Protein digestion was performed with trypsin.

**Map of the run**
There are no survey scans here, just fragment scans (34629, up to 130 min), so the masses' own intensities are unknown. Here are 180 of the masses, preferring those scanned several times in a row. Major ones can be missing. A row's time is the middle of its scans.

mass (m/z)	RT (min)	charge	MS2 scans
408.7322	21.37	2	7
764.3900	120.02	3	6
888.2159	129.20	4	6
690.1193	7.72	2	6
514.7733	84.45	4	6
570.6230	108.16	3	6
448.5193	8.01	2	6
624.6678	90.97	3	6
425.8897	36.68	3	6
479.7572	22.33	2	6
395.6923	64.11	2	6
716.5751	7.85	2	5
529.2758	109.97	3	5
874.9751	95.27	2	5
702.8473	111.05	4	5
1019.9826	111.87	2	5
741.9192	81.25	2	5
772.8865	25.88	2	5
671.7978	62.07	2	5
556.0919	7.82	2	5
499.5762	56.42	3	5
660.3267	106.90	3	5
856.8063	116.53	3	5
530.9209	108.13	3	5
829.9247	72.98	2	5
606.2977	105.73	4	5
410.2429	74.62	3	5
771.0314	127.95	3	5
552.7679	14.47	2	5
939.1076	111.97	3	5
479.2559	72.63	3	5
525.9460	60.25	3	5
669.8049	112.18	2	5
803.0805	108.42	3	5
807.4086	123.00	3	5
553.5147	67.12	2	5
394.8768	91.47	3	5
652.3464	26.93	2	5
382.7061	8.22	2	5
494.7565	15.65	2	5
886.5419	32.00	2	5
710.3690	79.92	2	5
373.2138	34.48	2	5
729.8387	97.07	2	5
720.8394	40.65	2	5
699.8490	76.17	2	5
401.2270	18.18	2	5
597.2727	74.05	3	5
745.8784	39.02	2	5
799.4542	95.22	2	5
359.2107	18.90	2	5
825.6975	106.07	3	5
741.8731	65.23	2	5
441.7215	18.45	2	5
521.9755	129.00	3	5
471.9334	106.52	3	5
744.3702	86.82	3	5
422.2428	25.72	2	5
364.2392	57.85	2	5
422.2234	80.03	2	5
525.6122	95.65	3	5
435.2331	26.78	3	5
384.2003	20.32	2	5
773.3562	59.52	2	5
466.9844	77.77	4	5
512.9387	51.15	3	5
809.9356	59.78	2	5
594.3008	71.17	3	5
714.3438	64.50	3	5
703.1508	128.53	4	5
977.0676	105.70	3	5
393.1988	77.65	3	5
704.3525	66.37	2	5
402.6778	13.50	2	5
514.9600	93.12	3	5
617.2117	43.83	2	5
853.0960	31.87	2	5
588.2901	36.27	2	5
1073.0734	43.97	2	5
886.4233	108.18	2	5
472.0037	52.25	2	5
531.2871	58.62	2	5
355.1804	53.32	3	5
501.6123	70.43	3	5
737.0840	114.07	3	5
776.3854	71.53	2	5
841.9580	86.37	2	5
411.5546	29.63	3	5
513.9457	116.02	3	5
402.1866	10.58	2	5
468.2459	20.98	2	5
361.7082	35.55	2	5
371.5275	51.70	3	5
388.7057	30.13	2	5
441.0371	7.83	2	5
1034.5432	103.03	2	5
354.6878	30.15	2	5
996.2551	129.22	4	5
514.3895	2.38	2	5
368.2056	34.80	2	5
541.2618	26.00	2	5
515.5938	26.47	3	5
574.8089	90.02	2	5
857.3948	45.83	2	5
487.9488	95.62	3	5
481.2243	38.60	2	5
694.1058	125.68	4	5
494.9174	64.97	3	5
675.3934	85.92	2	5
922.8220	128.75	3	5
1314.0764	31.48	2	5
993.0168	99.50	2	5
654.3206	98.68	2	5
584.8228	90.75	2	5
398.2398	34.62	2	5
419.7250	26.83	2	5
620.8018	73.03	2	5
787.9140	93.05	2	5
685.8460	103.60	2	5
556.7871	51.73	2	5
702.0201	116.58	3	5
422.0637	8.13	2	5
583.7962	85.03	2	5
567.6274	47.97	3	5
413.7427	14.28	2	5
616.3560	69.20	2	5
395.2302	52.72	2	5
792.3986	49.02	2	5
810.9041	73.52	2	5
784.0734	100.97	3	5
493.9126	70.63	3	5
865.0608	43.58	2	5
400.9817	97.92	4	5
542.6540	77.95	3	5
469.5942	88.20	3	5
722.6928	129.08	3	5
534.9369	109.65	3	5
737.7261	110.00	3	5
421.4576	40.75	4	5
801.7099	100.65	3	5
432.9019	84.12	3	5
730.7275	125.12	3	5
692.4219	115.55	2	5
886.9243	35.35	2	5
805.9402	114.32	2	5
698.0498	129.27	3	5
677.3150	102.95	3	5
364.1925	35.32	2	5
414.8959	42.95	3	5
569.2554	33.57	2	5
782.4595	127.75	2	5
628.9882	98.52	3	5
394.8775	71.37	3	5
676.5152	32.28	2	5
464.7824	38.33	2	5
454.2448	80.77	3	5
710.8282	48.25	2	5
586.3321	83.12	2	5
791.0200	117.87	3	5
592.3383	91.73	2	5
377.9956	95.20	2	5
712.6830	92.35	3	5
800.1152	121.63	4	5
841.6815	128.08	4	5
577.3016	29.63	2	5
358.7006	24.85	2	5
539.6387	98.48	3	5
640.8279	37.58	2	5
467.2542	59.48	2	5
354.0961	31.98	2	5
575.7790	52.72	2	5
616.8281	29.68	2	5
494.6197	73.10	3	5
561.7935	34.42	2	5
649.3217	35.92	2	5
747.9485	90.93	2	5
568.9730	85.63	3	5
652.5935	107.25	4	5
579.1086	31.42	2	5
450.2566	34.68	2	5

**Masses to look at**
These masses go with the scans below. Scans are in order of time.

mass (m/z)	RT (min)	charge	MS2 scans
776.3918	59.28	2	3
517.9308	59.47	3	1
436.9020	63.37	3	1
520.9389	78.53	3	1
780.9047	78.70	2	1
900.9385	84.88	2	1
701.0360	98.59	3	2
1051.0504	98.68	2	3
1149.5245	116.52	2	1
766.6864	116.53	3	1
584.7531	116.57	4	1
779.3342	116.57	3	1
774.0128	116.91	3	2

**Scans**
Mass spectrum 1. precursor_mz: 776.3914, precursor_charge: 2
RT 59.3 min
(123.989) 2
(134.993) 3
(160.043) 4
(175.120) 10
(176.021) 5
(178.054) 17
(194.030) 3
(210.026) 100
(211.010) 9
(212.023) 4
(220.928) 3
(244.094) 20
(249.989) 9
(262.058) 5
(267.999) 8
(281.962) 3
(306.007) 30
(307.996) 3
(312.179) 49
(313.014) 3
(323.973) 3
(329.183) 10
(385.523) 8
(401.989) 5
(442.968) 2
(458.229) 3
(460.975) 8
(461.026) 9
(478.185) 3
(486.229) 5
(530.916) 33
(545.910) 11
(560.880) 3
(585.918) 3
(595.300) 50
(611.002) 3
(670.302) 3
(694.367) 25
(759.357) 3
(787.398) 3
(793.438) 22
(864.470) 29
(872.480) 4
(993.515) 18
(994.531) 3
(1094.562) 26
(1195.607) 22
Marked peaks:
m/z 175.12: y1 +R
m/z 312.18: y2 +H
m/z 595.30: y5 +PAD
m/z 694.37: y6 +V
m/z 793.44: y7 +V
m/z 864.47: y8 +A
m/z 993.52: y9 +E
m/z 1094.56: y10 +T
m/z 1195.61: y11 +T
m/z 244.09: b3 +AGD
m/z 458.23: b5 +IT
m/z 759.36: b8 +TEA
m/z 670.30: b7-H2O
Best hit: AGDITTEAVVPADHR
ID confidence: almost certain, 99%

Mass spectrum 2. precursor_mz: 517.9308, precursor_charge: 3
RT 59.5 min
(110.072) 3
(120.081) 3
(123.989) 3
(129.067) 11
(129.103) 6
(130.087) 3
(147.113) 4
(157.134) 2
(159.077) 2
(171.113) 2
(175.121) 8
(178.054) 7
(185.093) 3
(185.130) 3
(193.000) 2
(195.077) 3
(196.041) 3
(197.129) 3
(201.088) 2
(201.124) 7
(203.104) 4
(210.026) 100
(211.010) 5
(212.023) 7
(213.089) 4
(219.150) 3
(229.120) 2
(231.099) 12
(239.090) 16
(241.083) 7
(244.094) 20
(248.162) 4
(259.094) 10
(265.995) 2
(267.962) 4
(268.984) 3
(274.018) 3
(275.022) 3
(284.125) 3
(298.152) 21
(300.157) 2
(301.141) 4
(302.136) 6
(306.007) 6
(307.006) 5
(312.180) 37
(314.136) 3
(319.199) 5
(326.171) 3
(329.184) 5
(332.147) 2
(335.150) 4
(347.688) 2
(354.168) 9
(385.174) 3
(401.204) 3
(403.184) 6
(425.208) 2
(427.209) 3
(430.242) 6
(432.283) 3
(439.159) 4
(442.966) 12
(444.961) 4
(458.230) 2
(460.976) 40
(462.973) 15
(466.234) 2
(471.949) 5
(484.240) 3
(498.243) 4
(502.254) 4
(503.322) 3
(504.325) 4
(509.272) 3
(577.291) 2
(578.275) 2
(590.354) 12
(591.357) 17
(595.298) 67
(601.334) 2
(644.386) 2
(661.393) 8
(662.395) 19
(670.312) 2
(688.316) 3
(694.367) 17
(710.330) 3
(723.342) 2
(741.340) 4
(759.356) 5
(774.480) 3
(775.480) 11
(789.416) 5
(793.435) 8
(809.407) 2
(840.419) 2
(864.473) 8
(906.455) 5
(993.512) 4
Same neutral mass as scan 1, in a different charge state and at about the same time. Shared peaks include scan 1's b8, y1, y2, y5, y6, y7, y8 and y9.
Marked peaks:
m/z 175.12: y1 +R
m/z 312.18: y2 +H
m/z 427.21: y3 +D
m/z 498.24: y4 +A
m/z 595.30: y5 +P
m/z 298.15: y5++
m/z 694.37: y6 +V
m/z 347.69: y6++
m/z 793.44: y7 +V
m/z 864.47: y8 +A
m/z 993.51: y9 +E
m/z 129.07: b2 +AG
m/z 244.09: b3 +D
m/z 458.23: b5 +IT
m/z 688.32: b7 +TE
m/z 759.36: b8 +A
m/z 577.29: y5-H2O
m/z 578.28: y5-NH3
m/z 670.31: b7-H2O
m/z 741.34: b8-H2O
m/z 840.42: b9-H2O
m/z 284.13: internal-PAD
m/z 300.16: internal-EAV
m/z 302.14: internal-TEA
m/z 314.14: internal-TTE-H2O
m/z 332.15: internal-TTE
m/z 401.20: internal-TEAV
m/z 403.18: internal-TTEA
m/z 110.07: Imm-H
Best hit: AGDITTEAVVPADHR
ID confidence: almost certain, 99%

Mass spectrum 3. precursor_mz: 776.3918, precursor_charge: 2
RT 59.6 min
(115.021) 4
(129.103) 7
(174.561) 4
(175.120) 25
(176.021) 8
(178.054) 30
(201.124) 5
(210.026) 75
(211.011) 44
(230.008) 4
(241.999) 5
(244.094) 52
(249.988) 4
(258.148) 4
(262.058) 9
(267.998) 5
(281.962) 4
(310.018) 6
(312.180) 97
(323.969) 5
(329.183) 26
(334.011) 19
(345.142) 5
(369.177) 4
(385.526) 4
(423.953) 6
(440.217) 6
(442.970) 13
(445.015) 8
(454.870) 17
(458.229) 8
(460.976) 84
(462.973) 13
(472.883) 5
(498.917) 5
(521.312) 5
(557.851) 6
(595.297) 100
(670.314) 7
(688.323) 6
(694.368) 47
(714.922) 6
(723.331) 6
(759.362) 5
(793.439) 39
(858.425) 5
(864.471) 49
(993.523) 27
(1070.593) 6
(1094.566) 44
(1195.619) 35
Same precursor as scan 1 and at about the same time. Shared peaks include that scan's y2, y5, y6, y7, y8, y9, y10 and y11.
Marked peaks:
m/z 175.12: y1 +R
m/z 312.18: y2 +H
m/z 595.30: y5 +PAD
m/z 694.37: y6 +V
m/z 793.44: y7 +V
m/z 864.47: y8 +A
m/z 993.52: y9 +E
m/z 1094.57: y10 +T
m/z 1195.62: y11 +T
m/z 244.09: b3 +AGD
m/z 458.23: b5 +IT
m/z 688.32: b7 +TE
m/z 759.36: b8 +A
m/z 858.43: b9 +V
m/z 440.22: b5-H2O
m/z 670.31: b7-H2O
Best hit: AGDITTEAVVPADHR
ID confidence: almost certain, 99%

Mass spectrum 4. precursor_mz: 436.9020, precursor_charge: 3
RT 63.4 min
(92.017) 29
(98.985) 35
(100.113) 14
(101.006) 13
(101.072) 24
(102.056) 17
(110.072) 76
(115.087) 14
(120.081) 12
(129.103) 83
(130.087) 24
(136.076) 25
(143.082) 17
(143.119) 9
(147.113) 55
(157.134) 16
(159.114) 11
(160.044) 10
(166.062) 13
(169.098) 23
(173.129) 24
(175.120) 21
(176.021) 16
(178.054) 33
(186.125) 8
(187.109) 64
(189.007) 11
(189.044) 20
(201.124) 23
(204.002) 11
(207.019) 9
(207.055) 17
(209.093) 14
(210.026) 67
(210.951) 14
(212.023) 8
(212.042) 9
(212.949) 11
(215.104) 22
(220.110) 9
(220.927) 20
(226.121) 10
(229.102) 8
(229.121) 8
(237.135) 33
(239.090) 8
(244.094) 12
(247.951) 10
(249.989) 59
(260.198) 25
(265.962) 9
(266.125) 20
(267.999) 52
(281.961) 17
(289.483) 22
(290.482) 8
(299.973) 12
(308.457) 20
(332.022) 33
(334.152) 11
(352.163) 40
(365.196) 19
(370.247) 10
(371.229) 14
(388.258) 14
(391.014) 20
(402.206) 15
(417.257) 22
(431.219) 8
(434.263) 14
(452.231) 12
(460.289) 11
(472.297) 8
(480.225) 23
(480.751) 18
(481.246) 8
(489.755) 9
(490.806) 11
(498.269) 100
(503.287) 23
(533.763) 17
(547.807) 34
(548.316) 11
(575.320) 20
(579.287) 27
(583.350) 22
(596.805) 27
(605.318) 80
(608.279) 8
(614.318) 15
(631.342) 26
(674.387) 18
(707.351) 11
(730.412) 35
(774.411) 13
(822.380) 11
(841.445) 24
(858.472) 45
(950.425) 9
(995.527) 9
Marked peaks:
m/z 147.11: y1 +K
m/z 260.20: y2 +L
m/z 388.26: y3 +Q
m/z 503.29: y4 +D
m/z 631.34: y5 +Q
m/z 730.41: y6 +V
m/z 858.47: y7 +Q
m/z 995.53: y8 +H
m/z 498.27: y8++
m/z 547.81: y9++ +V
m/z 605.32: y10++ +D
m/z 215.10: b2 +VD
m/z 226.12: b4++ +VH
m/z 579.29: b5 +Q
m/z 129.10: y1-H2O
m/z 130.09: y1-NH3
m/z 370.25: y3-H2O
m/z 371.23: y3-NH3
m/z 614.32: y5-NH3
m/z 841.45: y7-NH3
m/z 489.76: y8-NH3++
m/z 596.81: y10-NH3++
m/z 187.11: a2
m/z 352.16: internal-DVH
m/z 365.20: internal-VHQ
m/z 480.23: internal-DVHQ
m/z 101.07: Imm-Q
m/z 110.07: Imm-H
Best hit: VDVHQVQDQLK
ID confidence: almost certain, 99%

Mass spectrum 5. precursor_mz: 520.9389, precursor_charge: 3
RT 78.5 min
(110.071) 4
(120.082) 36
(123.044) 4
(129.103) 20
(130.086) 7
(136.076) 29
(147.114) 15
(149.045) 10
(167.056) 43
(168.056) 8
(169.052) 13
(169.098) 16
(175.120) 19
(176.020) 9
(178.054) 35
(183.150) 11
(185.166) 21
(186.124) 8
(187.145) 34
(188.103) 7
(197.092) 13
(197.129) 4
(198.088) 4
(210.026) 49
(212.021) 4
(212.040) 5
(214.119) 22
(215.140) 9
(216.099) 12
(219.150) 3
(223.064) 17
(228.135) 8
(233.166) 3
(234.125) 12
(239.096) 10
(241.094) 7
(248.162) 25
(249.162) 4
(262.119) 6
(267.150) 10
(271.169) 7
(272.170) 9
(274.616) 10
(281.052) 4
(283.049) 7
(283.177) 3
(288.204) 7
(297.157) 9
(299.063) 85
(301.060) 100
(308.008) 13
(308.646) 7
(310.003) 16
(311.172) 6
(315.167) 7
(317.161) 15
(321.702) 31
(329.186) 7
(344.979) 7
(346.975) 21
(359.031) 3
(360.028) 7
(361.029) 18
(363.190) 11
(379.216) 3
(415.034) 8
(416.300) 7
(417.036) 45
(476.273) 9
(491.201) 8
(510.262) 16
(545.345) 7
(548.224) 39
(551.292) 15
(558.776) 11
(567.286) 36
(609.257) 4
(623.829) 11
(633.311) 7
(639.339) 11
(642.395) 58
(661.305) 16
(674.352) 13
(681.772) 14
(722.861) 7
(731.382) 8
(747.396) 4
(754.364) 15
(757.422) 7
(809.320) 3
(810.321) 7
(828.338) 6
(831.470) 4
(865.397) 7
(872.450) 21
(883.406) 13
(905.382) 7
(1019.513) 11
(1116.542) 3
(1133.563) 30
Marked peaks:
m/z 175.12: y1 +R
m/z 288.20: y2 +I
m/z 416.30: y3 +K
m/z 545.35: y4 +E
m/z 642.40: y5 +P
m/z 321.70: y5++
m/z 757.42: y6 +D
m/z 379.22: y6++
m/z 872.45: y7 +D
m/z 1019.51: y8 +F
m/z 510.26: y8++
m/z 1133.56: y9 +N
m/z 567.29: y9++
m/z 623.83: y10++ +I
m/z 674.35: y11++ +T
m/z 214.12: b2 +VN
m/z 315.17: b3 +T
m/z 1116.54: y9-NH3
m/z 558.78: y9-NH3++
m/z 722.86: y12-NH3++
m/z 197.09: b2-NH3
m/z 297.16: b3-H2O
m/z 186.12: a2
m/z 311.17: internal-NTI-H2O
m/z 329.19: internal-NTI
m/z 120.08: Imm-F
Best hit: VNTINFDDPEKIR
ID confidence: almost certain, 99%
Probable co-eluting peptide: EGGHQGIEDYLDTK (3+, m/z 521.24): y1 147.11, y2 248.16, y3 363.19, y4 476.27, y5 639.34, y6 754.36, y7 883.41

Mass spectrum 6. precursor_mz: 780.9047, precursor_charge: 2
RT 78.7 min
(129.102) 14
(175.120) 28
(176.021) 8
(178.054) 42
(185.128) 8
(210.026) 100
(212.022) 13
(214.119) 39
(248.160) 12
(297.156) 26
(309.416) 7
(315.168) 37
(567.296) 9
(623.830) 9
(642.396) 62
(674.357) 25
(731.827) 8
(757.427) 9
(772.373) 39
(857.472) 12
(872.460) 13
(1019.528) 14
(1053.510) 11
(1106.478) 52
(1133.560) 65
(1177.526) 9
Same neutral mass as scan 5, in a different charge state and at about the same time. Shared peaks include that scan's y5, y6, y7, y8, y9, y9++, y10++ and y11++.
Marked peaks:
m/z 175.12: y1 +R
m/z 642.40: y5
m/z 757.43: y6 +D
m/z 872.46: y7 +D
m/z 1019.53: y8 +F
m/z 1133.56: y9 +N
m/z 567.30: y9++
m/z 623.83: y10++ +I
m/z 674.36: y11++ +T
m/z 214.12: b2 +VN
m/z 315.17: b3 +T
m/z 297.16: b3-H2O
Best hit: VNTINFDDPEKIR
ID confidence: almost certain, 99%

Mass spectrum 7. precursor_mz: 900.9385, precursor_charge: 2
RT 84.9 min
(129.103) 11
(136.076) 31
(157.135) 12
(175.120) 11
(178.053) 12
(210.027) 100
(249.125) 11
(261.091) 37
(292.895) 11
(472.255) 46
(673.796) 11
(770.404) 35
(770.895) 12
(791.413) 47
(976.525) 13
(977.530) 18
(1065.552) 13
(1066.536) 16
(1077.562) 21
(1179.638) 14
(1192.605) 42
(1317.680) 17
Marked peaks:
m/z 175.12: y1 +R
m/z 472.26: y4 +PAE
m/z 791.41: y7 +GYV
m/z 976.53: y9 +GK
m/z 1077.56: y10 +T
m/z 1192.61: y11 +D
m/z 770.40: y14++ +FTV
m/z 261.09: b2 +ME
m/z 249.13: internal-FT
m/z 136.08: Imm-Y
m/z 977.53: y9 isotope
Best hit: MEFTVDTGKGYVPAER at M+1
ID confidence: highly likely, 90%

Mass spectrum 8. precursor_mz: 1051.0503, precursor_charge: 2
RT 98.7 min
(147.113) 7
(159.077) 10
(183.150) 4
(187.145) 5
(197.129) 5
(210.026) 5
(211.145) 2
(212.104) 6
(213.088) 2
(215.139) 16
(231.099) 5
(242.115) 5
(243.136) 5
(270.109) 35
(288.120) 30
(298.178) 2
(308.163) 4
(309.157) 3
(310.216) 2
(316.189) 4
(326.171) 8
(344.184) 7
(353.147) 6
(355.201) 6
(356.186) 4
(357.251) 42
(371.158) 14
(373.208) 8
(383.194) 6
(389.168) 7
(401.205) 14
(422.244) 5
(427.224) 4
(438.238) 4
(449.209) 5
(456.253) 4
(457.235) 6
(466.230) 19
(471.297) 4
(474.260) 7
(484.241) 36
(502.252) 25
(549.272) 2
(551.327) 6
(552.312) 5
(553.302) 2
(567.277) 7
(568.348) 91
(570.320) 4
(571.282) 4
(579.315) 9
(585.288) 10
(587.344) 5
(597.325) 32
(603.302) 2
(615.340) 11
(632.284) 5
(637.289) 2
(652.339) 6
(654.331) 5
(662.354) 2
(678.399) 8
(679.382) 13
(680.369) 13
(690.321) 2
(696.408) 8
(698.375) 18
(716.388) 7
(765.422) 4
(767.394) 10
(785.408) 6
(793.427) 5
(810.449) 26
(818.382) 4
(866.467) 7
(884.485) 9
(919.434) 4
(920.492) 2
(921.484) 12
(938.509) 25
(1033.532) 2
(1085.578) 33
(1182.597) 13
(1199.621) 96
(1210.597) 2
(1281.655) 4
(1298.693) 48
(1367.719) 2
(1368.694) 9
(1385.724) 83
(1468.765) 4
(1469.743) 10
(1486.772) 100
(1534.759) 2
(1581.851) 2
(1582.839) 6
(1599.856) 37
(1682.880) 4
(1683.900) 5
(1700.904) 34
Marked peaks:
m/z 147.11: y1 +K
m/z 357.25: y3 +PI
m/z 471.30: y4 +N
m/z 568.35: y5 +P
m/z 696.41: y6 +Q
m/z 810.45: y7 +N
m/z 938.51: y8 +Q
m/z 1085.58: y9 +F
m/z 1199.62: y10 +N
m/z 1298.69: y11 +V
m/z 1385.72: y12 +S
m/z 1486.77: y13 +T
m/z 1599.86: y14 +L
m/z 1700.90: y15 +T
m/z 159.08: b2 +GT
m/z 288.12: b3 +E
m/z 401.21: b4 +L
m/z 502.25: b5 +T
m/z 615.34: b6 +L
m/z 716.39: b7 +T
m/z 551.33: y5-NH3
m/z 679.38: y6-NH3
m/z 793.43: y7-NH3
m/z 921.48: y8-NH3
m/z 1182.60: y10-NH3
m/z 1281.66: y11-NH3
m/z 1367.72: y12-H2O
m/z 1368.69: y12-NH3
m/z 1468.77: y13-H2O
m/z 1469.74: y13-NH3
m/z 1581.85: y14-H2O
m/z 1582.84: y14-NH3
m/z 1682.88: y15-H2O
m/z 270.11: b3-H2O
m/z 383.19: b4-H2O
m/z 484.24: b5-H2O
m/z 597.33: b6-H2O
m/z 698.38: b7-H2O
m/z 785.41: b8-H2O
m/z 373.21: a4
m/z 474.26: a5
m/z 587.34: a6
m/z 183.15: internal-PI-CO
m/z 187.15: internal-LT-CO
m/z 197.13: internal-LT-H2O
m/z 211.15: internal-PI
m/z 212.10: internal-PN
m/z 213.09: internal-TE-H2O
m/z 215.14: internal-LT
m/z 231.10: internal-TE
m/z 243.14: internal-EL
m/z 298.18: internal-TLT-H2O
m/z 309.16: internal-PNP
m/z 316.19: internal-TLT
m/z 326.17: internal-TEL-H2O
m/z 344.18: internal-TEL
m/z 422.24: internal-PNPI
Best hit: GTELTLTSVNFQNQPNPIK
ID confidence: almost certain, 99%

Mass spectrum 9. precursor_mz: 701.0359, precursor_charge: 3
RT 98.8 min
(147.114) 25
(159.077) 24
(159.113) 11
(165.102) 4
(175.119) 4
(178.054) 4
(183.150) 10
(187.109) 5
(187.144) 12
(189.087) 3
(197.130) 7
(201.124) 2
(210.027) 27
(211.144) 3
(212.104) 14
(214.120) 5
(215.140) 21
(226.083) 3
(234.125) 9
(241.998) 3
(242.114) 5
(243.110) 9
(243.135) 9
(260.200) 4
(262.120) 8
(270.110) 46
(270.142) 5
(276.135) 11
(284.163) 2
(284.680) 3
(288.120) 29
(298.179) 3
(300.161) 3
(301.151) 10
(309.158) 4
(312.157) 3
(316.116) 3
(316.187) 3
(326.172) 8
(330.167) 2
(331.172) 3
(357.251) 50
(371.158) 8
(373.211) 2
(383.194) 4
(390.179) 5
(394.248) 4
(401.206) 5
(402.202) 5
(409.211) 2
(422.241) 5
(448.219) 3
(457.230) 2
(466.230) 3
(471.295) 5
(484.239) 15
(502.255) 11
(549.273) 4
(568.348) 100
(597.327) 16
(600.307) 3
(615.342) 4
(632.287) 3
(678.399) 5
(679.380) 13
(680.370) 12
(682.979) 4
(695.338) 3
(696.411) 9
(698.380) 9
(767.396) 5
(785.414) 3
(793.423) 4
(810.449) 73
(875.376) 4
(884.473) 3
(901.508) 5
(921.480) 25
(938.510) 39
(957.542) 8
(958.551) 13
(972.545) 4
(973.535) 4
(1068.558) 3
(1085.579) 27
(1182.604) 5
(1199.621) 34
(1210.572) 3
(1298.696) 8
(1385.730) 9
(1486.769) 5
Same neutral mass as scan 8, in a different charge state and at about the same time. Recurring here: scan 8's y6, y7, y8, y9, y10, y11, y12 and y13.
Marked peaks:
m/z 147.11: y1 +K
m/z 260.20: y2 +I
m/z 357.25: y3 +P
m/z 471.30: y4 +N
m/z 568.35: y5 +P
m/z 284.68: y5++
m/z 696.41: y6 +Q
m/z 810.45: y7 +N
m/z 938.51: y8 +Q
m/z 1085.58: y9 +F
m/z 1199.62: y10 +N
m/z 600.31: y10++
m/z 1298.70: y11 +V
m/z 1385.73: y12 +S
m/z 1486.77: y13 +T
m/z 159.08: b2 +GT
m/z 288.12: b3 +E
m/z 401.21: b4 +L
m/z 502.26: b5 +T
m/z 615.34: b6 +L
m/z 679.38: y6-NH3
m/z 793.42: y7-NH3
m/z 921.48: y8-NH3
m/z 1068.56: y9-NH3
m/z 1182.60: y10-NH3
m/z 270.11: b3-H2O
m/z 383.19: b4-H2O
m/z 484.24: b5-H2O
m/z 597.33: b6-H2O
m/z 698.38: b7-H2O
m/z 785.41: b8-H2O
m/z 884.47: b9-H2O
m/z 373.21: a4
m/z 159.11: internal-SV-CO
m/z 183.15: internal-PI-CO
m/z 187.11: internal-SV
m/z 187.14: internal-LT-CO
m/z 189.09: internal-TS
m/z 197.13: internal-LT-H2O
m/z 211.14: internal-PI
m/z 212.10: internal-PN
m/z 214.12: internal-VN
m/z 215.14: internal-LT
m/z 234.13: internal-NF-CO
m/z 243.11: internal-QN
m/z 243.14: internal-EL
m/z 262.12: internal-NF
m/z 276.14: internal-FQ
m/z 298.18: internal-TLT-H2O
m/z 301.15: internal-SVN
m/z 309.16: internal-PNP
m/z 316.19: internal-TLT
m/z 390.18: internal-NFQ
m/z 402.20: internal-TSVN
m/z 422.24: internal-PNPI
m/z 448.22: internal-SVNF
Best hit: GTELTLTSVNFQNQPNPIK
ID confidence: almost certain, 99%

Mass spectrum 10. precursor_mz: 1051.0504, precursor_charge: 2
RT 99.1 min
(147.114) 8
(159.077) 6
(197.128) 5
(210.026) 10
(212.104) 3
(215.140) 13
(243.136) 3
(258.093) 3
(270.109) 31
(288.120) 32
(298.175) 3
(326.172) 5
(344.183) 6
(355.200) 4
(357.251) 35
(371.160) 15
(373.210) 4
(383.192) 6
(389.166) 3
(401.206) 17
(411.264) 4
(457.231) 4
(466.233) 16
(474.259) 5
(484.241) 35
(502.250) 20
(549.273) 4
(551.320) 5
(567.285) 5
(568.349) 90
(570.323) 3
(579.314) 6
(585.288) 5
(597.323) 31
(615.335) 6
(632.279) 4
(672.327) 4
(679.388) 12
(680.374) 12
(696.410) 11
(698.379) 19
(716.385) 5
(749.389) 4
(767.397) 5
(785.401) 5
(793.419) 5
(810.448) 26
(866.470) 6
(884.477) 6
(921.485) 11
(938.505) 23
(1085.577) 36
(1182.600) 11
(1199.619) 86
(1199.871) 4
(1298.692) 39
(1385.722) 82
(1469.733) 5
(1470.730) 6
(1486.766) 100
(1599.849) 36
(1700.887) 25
Same precursor as scan 8 and at about the same time. Recurring here: scan 8's y8, y9, y10, y11, y12, y13, y14 and y15.
Marked peaks:
m/z 147.11: y1 +K
m/z 357.25: y3 +PI
m/z 568.35: y5 +PN
m/z 696.41: y6 +Q
m/z 810.45: y7 +N
m/z 938.51: y8 +Q
m/z 1085.58: y9 +F
m/z 1199.62: y10 +N
m/z 1298.69: y11 +V
m/z 1385.72: y12 +S
m/z 1486.77: y13 +T
m/z 1599.85: y14 +L
m/z 1700.89: y15 +T
m/z 159.08: b2 +GT
m/z 288.12: b3 +E
m/z 401.21: b4 +L
m/z 502.25: b5 +T
m/z 615.34: b6 +L
m/z 716.39: b7 +T
m/z 551.32: y5-NH3
m/z 793.42: y7-NH3
m/z 921.49: y8-NH3
m/z 1182.60: y10-NH3
m/z 1469.73: y13-NH3
m/z 270.11: b3-H2O
m/z 383.19: b4-H2O
m/z 484.24: b5-H2O
m/z 597.32: b6-H2O
m/z 698.38: b7-H2O
m/z 785.40: b8-H2O
m/z 884.48: b9-H2O
m/z 373.21: a4
m/z 474.26: a5
m/z 197.13: internal-LT-H2O
m/z 212.10: internal-PN
m/z 215.14: internal-LT
m/z 243.14: internal-EL
m/z 326.17: internal-TEL-H2O
m/z 344.18: internal-TEL
m/z 1470.73: y13-NH3 isotope
Best hit: GTELTLTSVNFQNQPNPIK
ID confidence: almost certain, 99%

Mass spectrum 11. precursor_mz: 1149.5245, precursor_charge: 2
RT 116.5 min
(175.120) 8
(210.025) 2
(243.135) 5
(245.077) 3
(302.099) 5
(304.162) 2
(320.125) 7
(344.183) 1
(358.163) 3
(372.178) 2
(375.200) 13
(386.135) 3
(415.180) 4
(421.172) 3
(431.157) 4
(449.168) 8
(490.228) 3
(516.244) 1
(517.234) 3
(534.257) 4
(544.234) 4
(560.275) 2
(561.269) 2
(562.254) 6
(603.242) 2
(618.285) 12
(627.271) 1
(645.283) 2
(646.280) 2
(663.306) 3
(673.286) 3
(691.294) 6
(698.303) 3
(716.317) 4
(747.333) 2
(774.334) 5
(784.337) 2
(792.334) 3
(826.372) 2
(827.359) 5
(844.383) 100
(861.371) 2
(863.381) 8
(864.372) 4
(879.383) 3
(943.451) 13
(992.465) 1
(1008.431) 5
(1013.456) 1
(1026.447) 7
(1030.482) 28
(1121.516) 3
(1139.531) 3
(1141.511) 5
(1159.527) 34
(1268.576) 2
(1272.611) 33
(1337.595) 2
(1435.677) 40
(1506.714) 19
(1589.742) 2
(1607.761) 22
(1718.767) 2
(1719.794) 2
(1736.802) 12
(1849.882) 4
Marked peaks:
m/z 175.12: y1 +R
m/z 304.16: y2 +E
m/z 375.20: y3 +A
m/z 490.23: y4 +D
m/z 561.27: y5 +A
m/z 618.29: y6 +G
m/z 747.33: y7 +E
m/z 844.38: y8 +P
m/z 943.45: y9 +V
m/z 1030.48: y10 +S
m/z 1159.53: y11 +E
m/z 1272.61: y12 +L
m/z 1435.68: y13 +Y
m/z 1506.71: y14 +A
m/z 1607.76: y15 +T
m/z 1736.80: y16 +E
m/z 1849.88: y17 +L
m/z 320.13: b3 +FGD
m/z 449.17: b4 +E
m/z 562.25: b5 +L
m/z 691.29: b6 +E
m/z 863.38: b8 +TA
m/z 1026.45: b9 +Y
m/z 1139.53: b10 +L
m/z 1268.58: b11 +E
m/z 826.37: y8-H2O
m/z 827.36: y8-NH3
m/z 1013.46: y10-NH3
m/z 1141.51: y11-H2O
m/z 1589.74: y15-H2O
m/z 431.16: b4-H2O
m/z 673.29: b6-H2O
m/z 774.33: b7-H2O
m/z 1008.43: b9-H2O
m/z 1121.52: b10-H2O
m/z 1337.60: b12-H2O
m/z 1719.79: b16-H2O
m/z 421.17: a4
m/z 534.26: a5
m/z 243.14: internal-EL
m/z 245.08: internal-DE
m/z 302.10: internal-GDE
m/z 344.18: internal-LET
m/z 358.16: internal-DEL
m/z 372.18: internal-ELE
m/z 415.18: internal-GDEL
Best hit: FGDELETAYLESVPEGADAER
ID confidence: almost certain, 99%

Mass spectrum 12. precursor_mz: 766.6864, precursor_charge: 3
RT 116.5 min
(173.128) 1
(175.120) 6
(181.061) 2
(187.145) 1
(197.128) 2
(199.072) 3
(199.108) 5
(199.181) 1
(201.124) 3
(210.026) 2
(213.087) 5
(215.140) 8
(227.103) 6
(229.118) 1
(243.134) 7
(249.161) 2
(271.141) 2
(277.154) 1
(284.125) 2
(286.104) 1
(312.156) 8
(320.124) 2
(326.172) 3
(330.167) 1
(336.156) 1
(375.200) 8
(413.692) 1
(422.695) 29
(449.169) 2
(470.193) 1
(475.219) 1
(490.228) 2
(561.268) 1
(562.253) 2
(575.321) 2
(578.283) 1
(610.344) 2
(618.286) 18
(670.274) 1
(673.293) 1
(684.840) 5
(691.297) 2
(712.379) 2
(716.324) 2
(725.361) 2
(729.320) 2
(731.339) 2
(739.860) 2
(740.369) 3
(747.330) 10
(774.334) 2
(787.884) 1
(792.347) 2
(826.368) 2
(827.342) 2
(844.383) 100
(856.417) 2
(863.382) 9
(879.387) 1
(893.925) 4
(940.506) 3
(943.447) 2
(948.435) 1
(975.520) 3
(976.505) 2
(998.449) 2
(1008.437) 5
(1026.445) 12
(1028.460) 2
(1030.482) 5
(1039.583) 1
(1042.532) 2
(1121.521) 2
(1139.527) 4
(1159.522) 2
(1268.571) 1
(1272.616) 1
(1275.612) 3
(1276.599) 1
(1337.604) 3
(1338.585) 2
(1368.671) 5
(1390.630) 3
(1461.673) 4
Same neutral mass as scan 11, at another charge and at about the same time. Shared peaks include that scan's y5, y6, y7, y8, y9, y10, y11 and y12.
Marked peaks:
m/z 175.12: y1 +R
m/z 375.20: y3 +AE
m/z 490.23: y4 +D
m/z 561.27: y5 +A
m/z 618.29: y6 +G
m/z 747.33: y7 +E
m/z 844.38: y8 +P
m/z 422.70: y8++
m/z 943.45: y9 +V
m/z 1030.48: y10 +S
m/z 1159.52: y11 +E
m/z 1272.62: y12 +L
m/z 320.12: b3 +FGD
m/z 449.17: b4 +E
m/z 562.25: b5 +L
m/z 691.30: b6 +E
m/z 792.35: b7 +T
m/z 863.38: b8 +A
m/z 1026.45: b9 +Y
m/z 1139.53: b10 +L
m/z 1268.57: b11 +E
m/z 729.32: y7-H2O
m/z 826.37: y8-H2O
m/z 413.69: y8-H2O++
m/z 774.33: b7-H2O
m/z 1008.44: b9-H2O
m/z 1121.52: b10-H2O
m/z 1337.60: b12-H2O
m/z 998.45: a9
m/z 197.13: internal-VP
m/z 199.11: internal-PE-CO
m/z 215.14: internal-EL-CO
m/z 227.10: internal-PE
m/z 243.13: internal-EL
m/z 249.16: internal-YL-CO
m/z 277.15: internal-YL
m/z 284.13: internal-PEG
m/z 312.16: internal-LES-H2O
m/z 326.17: internal-VPE
m/z 330.17: internal-LES
m/z 336.16: internal-TAY
m/z 470.19: internal-PEGAD
Best hit: FGDELETAYLESVPEGADAER
ID confidence: almost certain, 99%

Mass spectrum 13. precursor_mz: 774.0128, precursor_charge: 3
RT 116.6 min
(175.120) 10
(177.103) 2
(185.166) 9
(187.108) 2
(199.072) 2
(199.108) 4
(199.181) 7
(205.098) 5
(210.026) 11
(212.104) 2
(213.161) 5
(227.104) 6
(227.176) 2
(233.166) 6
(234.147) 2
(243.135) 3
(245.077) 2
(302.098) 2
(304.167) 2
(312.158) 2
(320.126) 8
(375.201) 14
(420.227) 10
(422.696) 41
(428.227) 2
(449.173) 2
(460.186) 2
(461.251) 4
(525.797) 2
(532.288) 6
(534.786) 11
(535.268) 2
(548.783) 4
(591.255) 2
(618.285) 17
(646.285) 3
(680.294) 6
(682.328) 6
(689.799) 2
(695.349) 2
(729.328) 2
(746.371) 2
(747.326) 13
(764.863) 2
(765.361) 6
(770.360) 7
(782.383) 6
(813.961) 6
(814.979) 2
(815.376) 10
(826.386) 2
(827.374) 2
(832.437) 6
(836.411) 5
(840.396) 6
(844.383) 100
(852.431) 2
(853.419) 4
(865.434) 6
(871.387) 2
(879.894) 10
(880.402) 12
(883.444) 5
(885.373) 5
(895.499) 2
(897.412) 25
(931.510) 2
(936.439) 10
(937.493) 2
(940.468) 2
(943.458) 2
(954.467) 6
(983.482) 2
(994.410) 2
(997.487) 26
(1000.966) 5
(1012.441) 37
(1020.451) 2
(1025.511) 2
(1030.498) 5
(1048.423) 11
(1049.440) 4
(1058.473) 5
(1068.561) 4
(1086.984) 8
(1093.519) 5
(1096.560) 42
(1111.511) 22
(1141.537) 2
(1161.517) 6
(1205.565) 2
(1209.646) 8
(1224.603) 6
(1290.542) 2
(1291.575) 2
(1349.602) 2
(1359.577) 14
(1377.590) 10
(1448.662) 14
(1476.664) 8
Marked peaks: no ion series assigned
Best hit: no peptide assigned

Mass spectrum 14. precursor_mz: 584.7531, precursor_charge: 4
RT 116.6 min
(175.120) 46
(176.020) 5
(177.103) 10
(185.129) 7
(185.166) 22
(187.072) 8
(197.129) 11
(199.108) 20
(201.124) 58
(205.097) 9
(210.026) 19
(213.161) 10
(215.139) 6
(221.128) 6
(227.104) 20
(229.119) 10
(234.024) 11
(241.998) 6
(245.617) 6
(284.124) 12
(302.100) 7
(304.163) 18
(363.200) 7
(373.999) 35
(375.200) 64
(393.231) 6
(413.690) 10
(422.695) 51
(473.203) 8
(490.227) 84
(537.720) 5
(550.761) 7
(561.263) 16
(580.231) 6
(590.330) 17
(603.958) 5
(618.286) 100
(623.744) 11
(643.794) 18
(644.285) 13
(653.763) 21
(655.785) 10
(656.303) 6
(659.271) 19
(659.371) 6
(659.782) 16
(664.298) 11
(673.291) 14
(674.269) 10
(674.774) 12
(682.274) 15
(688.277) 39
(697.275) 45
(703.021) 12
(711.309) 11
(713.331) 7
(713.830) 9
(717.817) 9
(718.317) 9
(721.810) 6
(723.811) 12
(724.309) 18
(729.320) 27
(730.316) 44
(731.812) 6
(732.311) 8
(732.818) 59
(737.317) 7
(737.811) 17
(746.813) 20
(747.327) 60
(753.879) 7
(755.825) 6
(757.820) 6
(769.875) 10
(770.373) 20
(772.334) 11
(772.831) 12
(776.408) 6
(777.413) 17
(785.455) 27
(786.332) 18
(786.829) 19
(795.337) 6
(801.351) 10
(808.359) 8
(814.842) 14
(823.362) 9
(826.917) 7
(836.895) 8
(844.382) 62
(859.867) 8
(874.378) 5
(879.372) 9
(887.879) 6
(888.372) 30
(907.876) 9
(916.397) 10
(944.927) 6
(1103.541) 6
Against scan 12, this peptide measures about 37.95 Da heavier. The peaks in common include scan 12's y1, y3, y4, y5, y6, y7, y8 and y8++.
Marked peaks:
m/z 175.12: y1 +R
m/z 304.16: y2 +E
m/z 375.20: y3 +A
m/z 490.23: y4 +D
m/z 245.62: y4++
m/z 561.26: y5 +A
m/z 618.29: y6 +G
m/z 747.33: y7 +E
m/z 844.38: y8 +P
m/z 422.70: y8++
m/z 655.79: y12++
m/z 737.32: y13++ +Y
m/z 772.83: y14++ +A
m/z 823.36: y15++ +T
m/z 887.88: y16++ +E
m/z 205.10: b2 +FG
m/z 473.20: y4-NH3
m/z 729.32: y7-H2O
m/z 413.69: y8-H2O++
m/z 814.84: y15-NH3++
m/z 879.37: y16-NH3++
m/z 673.29: b6-H2O
m/z 177.10: a2
m/z 284.12: internal-PEG
m/z 302.10: internal-GDE
Best hit: FGDELETAYLESVPEGADAER + a calcium ion in place of two protons (+37.947 Da) (site open)
ID confidence: highly likely, 90%

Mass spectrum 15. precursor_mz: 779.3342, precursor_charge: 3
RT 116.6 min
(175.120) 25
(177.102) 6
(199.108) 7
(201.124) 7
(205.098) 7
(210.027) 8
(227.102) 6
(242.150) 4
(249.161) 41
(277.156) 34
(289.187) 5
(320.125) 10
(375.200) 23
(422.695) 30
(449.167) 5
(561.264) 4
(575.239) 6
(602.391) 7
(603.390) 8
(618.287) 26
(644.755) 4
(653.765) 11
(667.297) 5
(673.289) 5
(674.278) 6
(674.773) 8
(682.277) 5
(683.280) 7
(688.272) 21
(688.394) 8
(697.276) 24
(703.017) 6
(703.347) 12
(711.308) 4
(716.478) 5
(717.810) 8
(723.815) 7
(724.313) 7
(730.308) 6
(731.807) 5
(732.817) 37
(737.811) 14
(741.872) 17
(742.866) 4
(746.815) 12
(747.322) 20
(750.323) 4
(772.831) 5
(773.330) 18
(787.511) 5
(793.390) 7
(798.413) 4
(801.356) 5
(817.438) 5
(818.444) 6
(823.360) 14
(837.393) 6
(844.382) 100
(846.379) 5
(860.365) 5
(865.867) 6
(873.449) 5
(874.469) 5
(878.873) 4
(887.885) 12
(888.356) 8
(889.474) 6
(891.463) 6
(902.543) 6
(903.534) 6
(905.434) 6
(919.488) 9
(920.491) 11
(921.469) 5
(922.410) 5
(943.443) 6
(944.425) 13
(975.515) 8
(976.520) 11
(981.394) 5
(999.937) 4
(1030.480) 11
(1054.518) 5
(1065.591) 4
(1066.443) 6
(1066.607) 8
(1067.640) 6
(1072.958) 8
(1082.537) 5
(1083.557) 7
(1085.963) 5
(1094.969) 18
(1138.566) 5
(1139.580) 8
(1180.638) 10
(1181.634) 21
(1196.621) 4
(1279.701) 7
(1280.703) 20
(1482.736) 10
The same neutral mass as scan 14, in a different charge state and at about the same time. Shared peaks include that scan's y5, y6, y7, y8, y8++, y14++, y15++ and y16++.
Marked peaks:
m/z 175.12: y1 +R
m/z 375.20: y3 +AE
m/z 561.26: y5 +AD
m/z 618.29: y6 +G
m/z 747.32: y7 +E
m/z 844.38: y8 +P
m/z 422.70: y8++
m/z 943.44: y9 +V
m/z 1030.48: y10 +S
m/z 772.83: y14++
m/z 823.36: y15++ +T
m/z 887.89: y16++ +E
m/z 944.43: y17++ +L
m/z 1066.44: y19++ +DE
m/z 711.31: y19+++
m/z 1094.97: y20++ +G
m/z 205.10: b2 +FG
m/z 320.13: b3 +D
m/z 449.17: b4 +E
m/z 730.31: y7-NH3
m/z 878.87: y16-H2O++
m/z 999.94: y18-H2O++
m/z 1085.96: y20-H2O++
m/z 673.29: b6-H2O
m/z 177.10: a2
m/z 773.33: parent-H2O+++
Best hit: FGDELETAYLESVPEGADAER + a calcium ion in place of two protons (+37.947 Da) (site open)
ID confidence: highly likely, 90%

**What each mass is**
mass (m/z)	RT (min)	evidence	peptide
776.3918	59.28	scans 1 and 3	AGDITTEAVVPADHR
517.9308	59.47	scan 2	AGDITTEAVVPADHR
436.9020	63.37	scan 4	VDVHQVQDQLK
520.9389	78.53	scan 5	VNTINFDDPEKIR
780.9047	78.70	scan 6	VNTINFDDPEKIR
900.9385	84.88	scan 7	MEFTVDTGKGYVPAER at M+1
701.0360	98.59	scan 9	GTELTLTSVNFQNQPNPIK
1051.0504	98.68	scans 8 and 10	GTELTLTSVNFQNQPNPIK
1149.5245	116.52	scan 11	FGDELETAYLESVPEGADAER
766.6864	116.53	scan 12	FGDELETAYLESVPEGADAER
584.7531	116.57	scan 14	FGDELETAYLESVPEGADAER and a calcium ion in place of two protons (+37.947 Da), position not fixed by the fragments
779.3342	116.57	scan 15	FGDELETAYLESVPEGADAER with a calcium ion in place of two protons (+37.947 Da) (unlocalised)
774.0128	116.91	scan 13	no label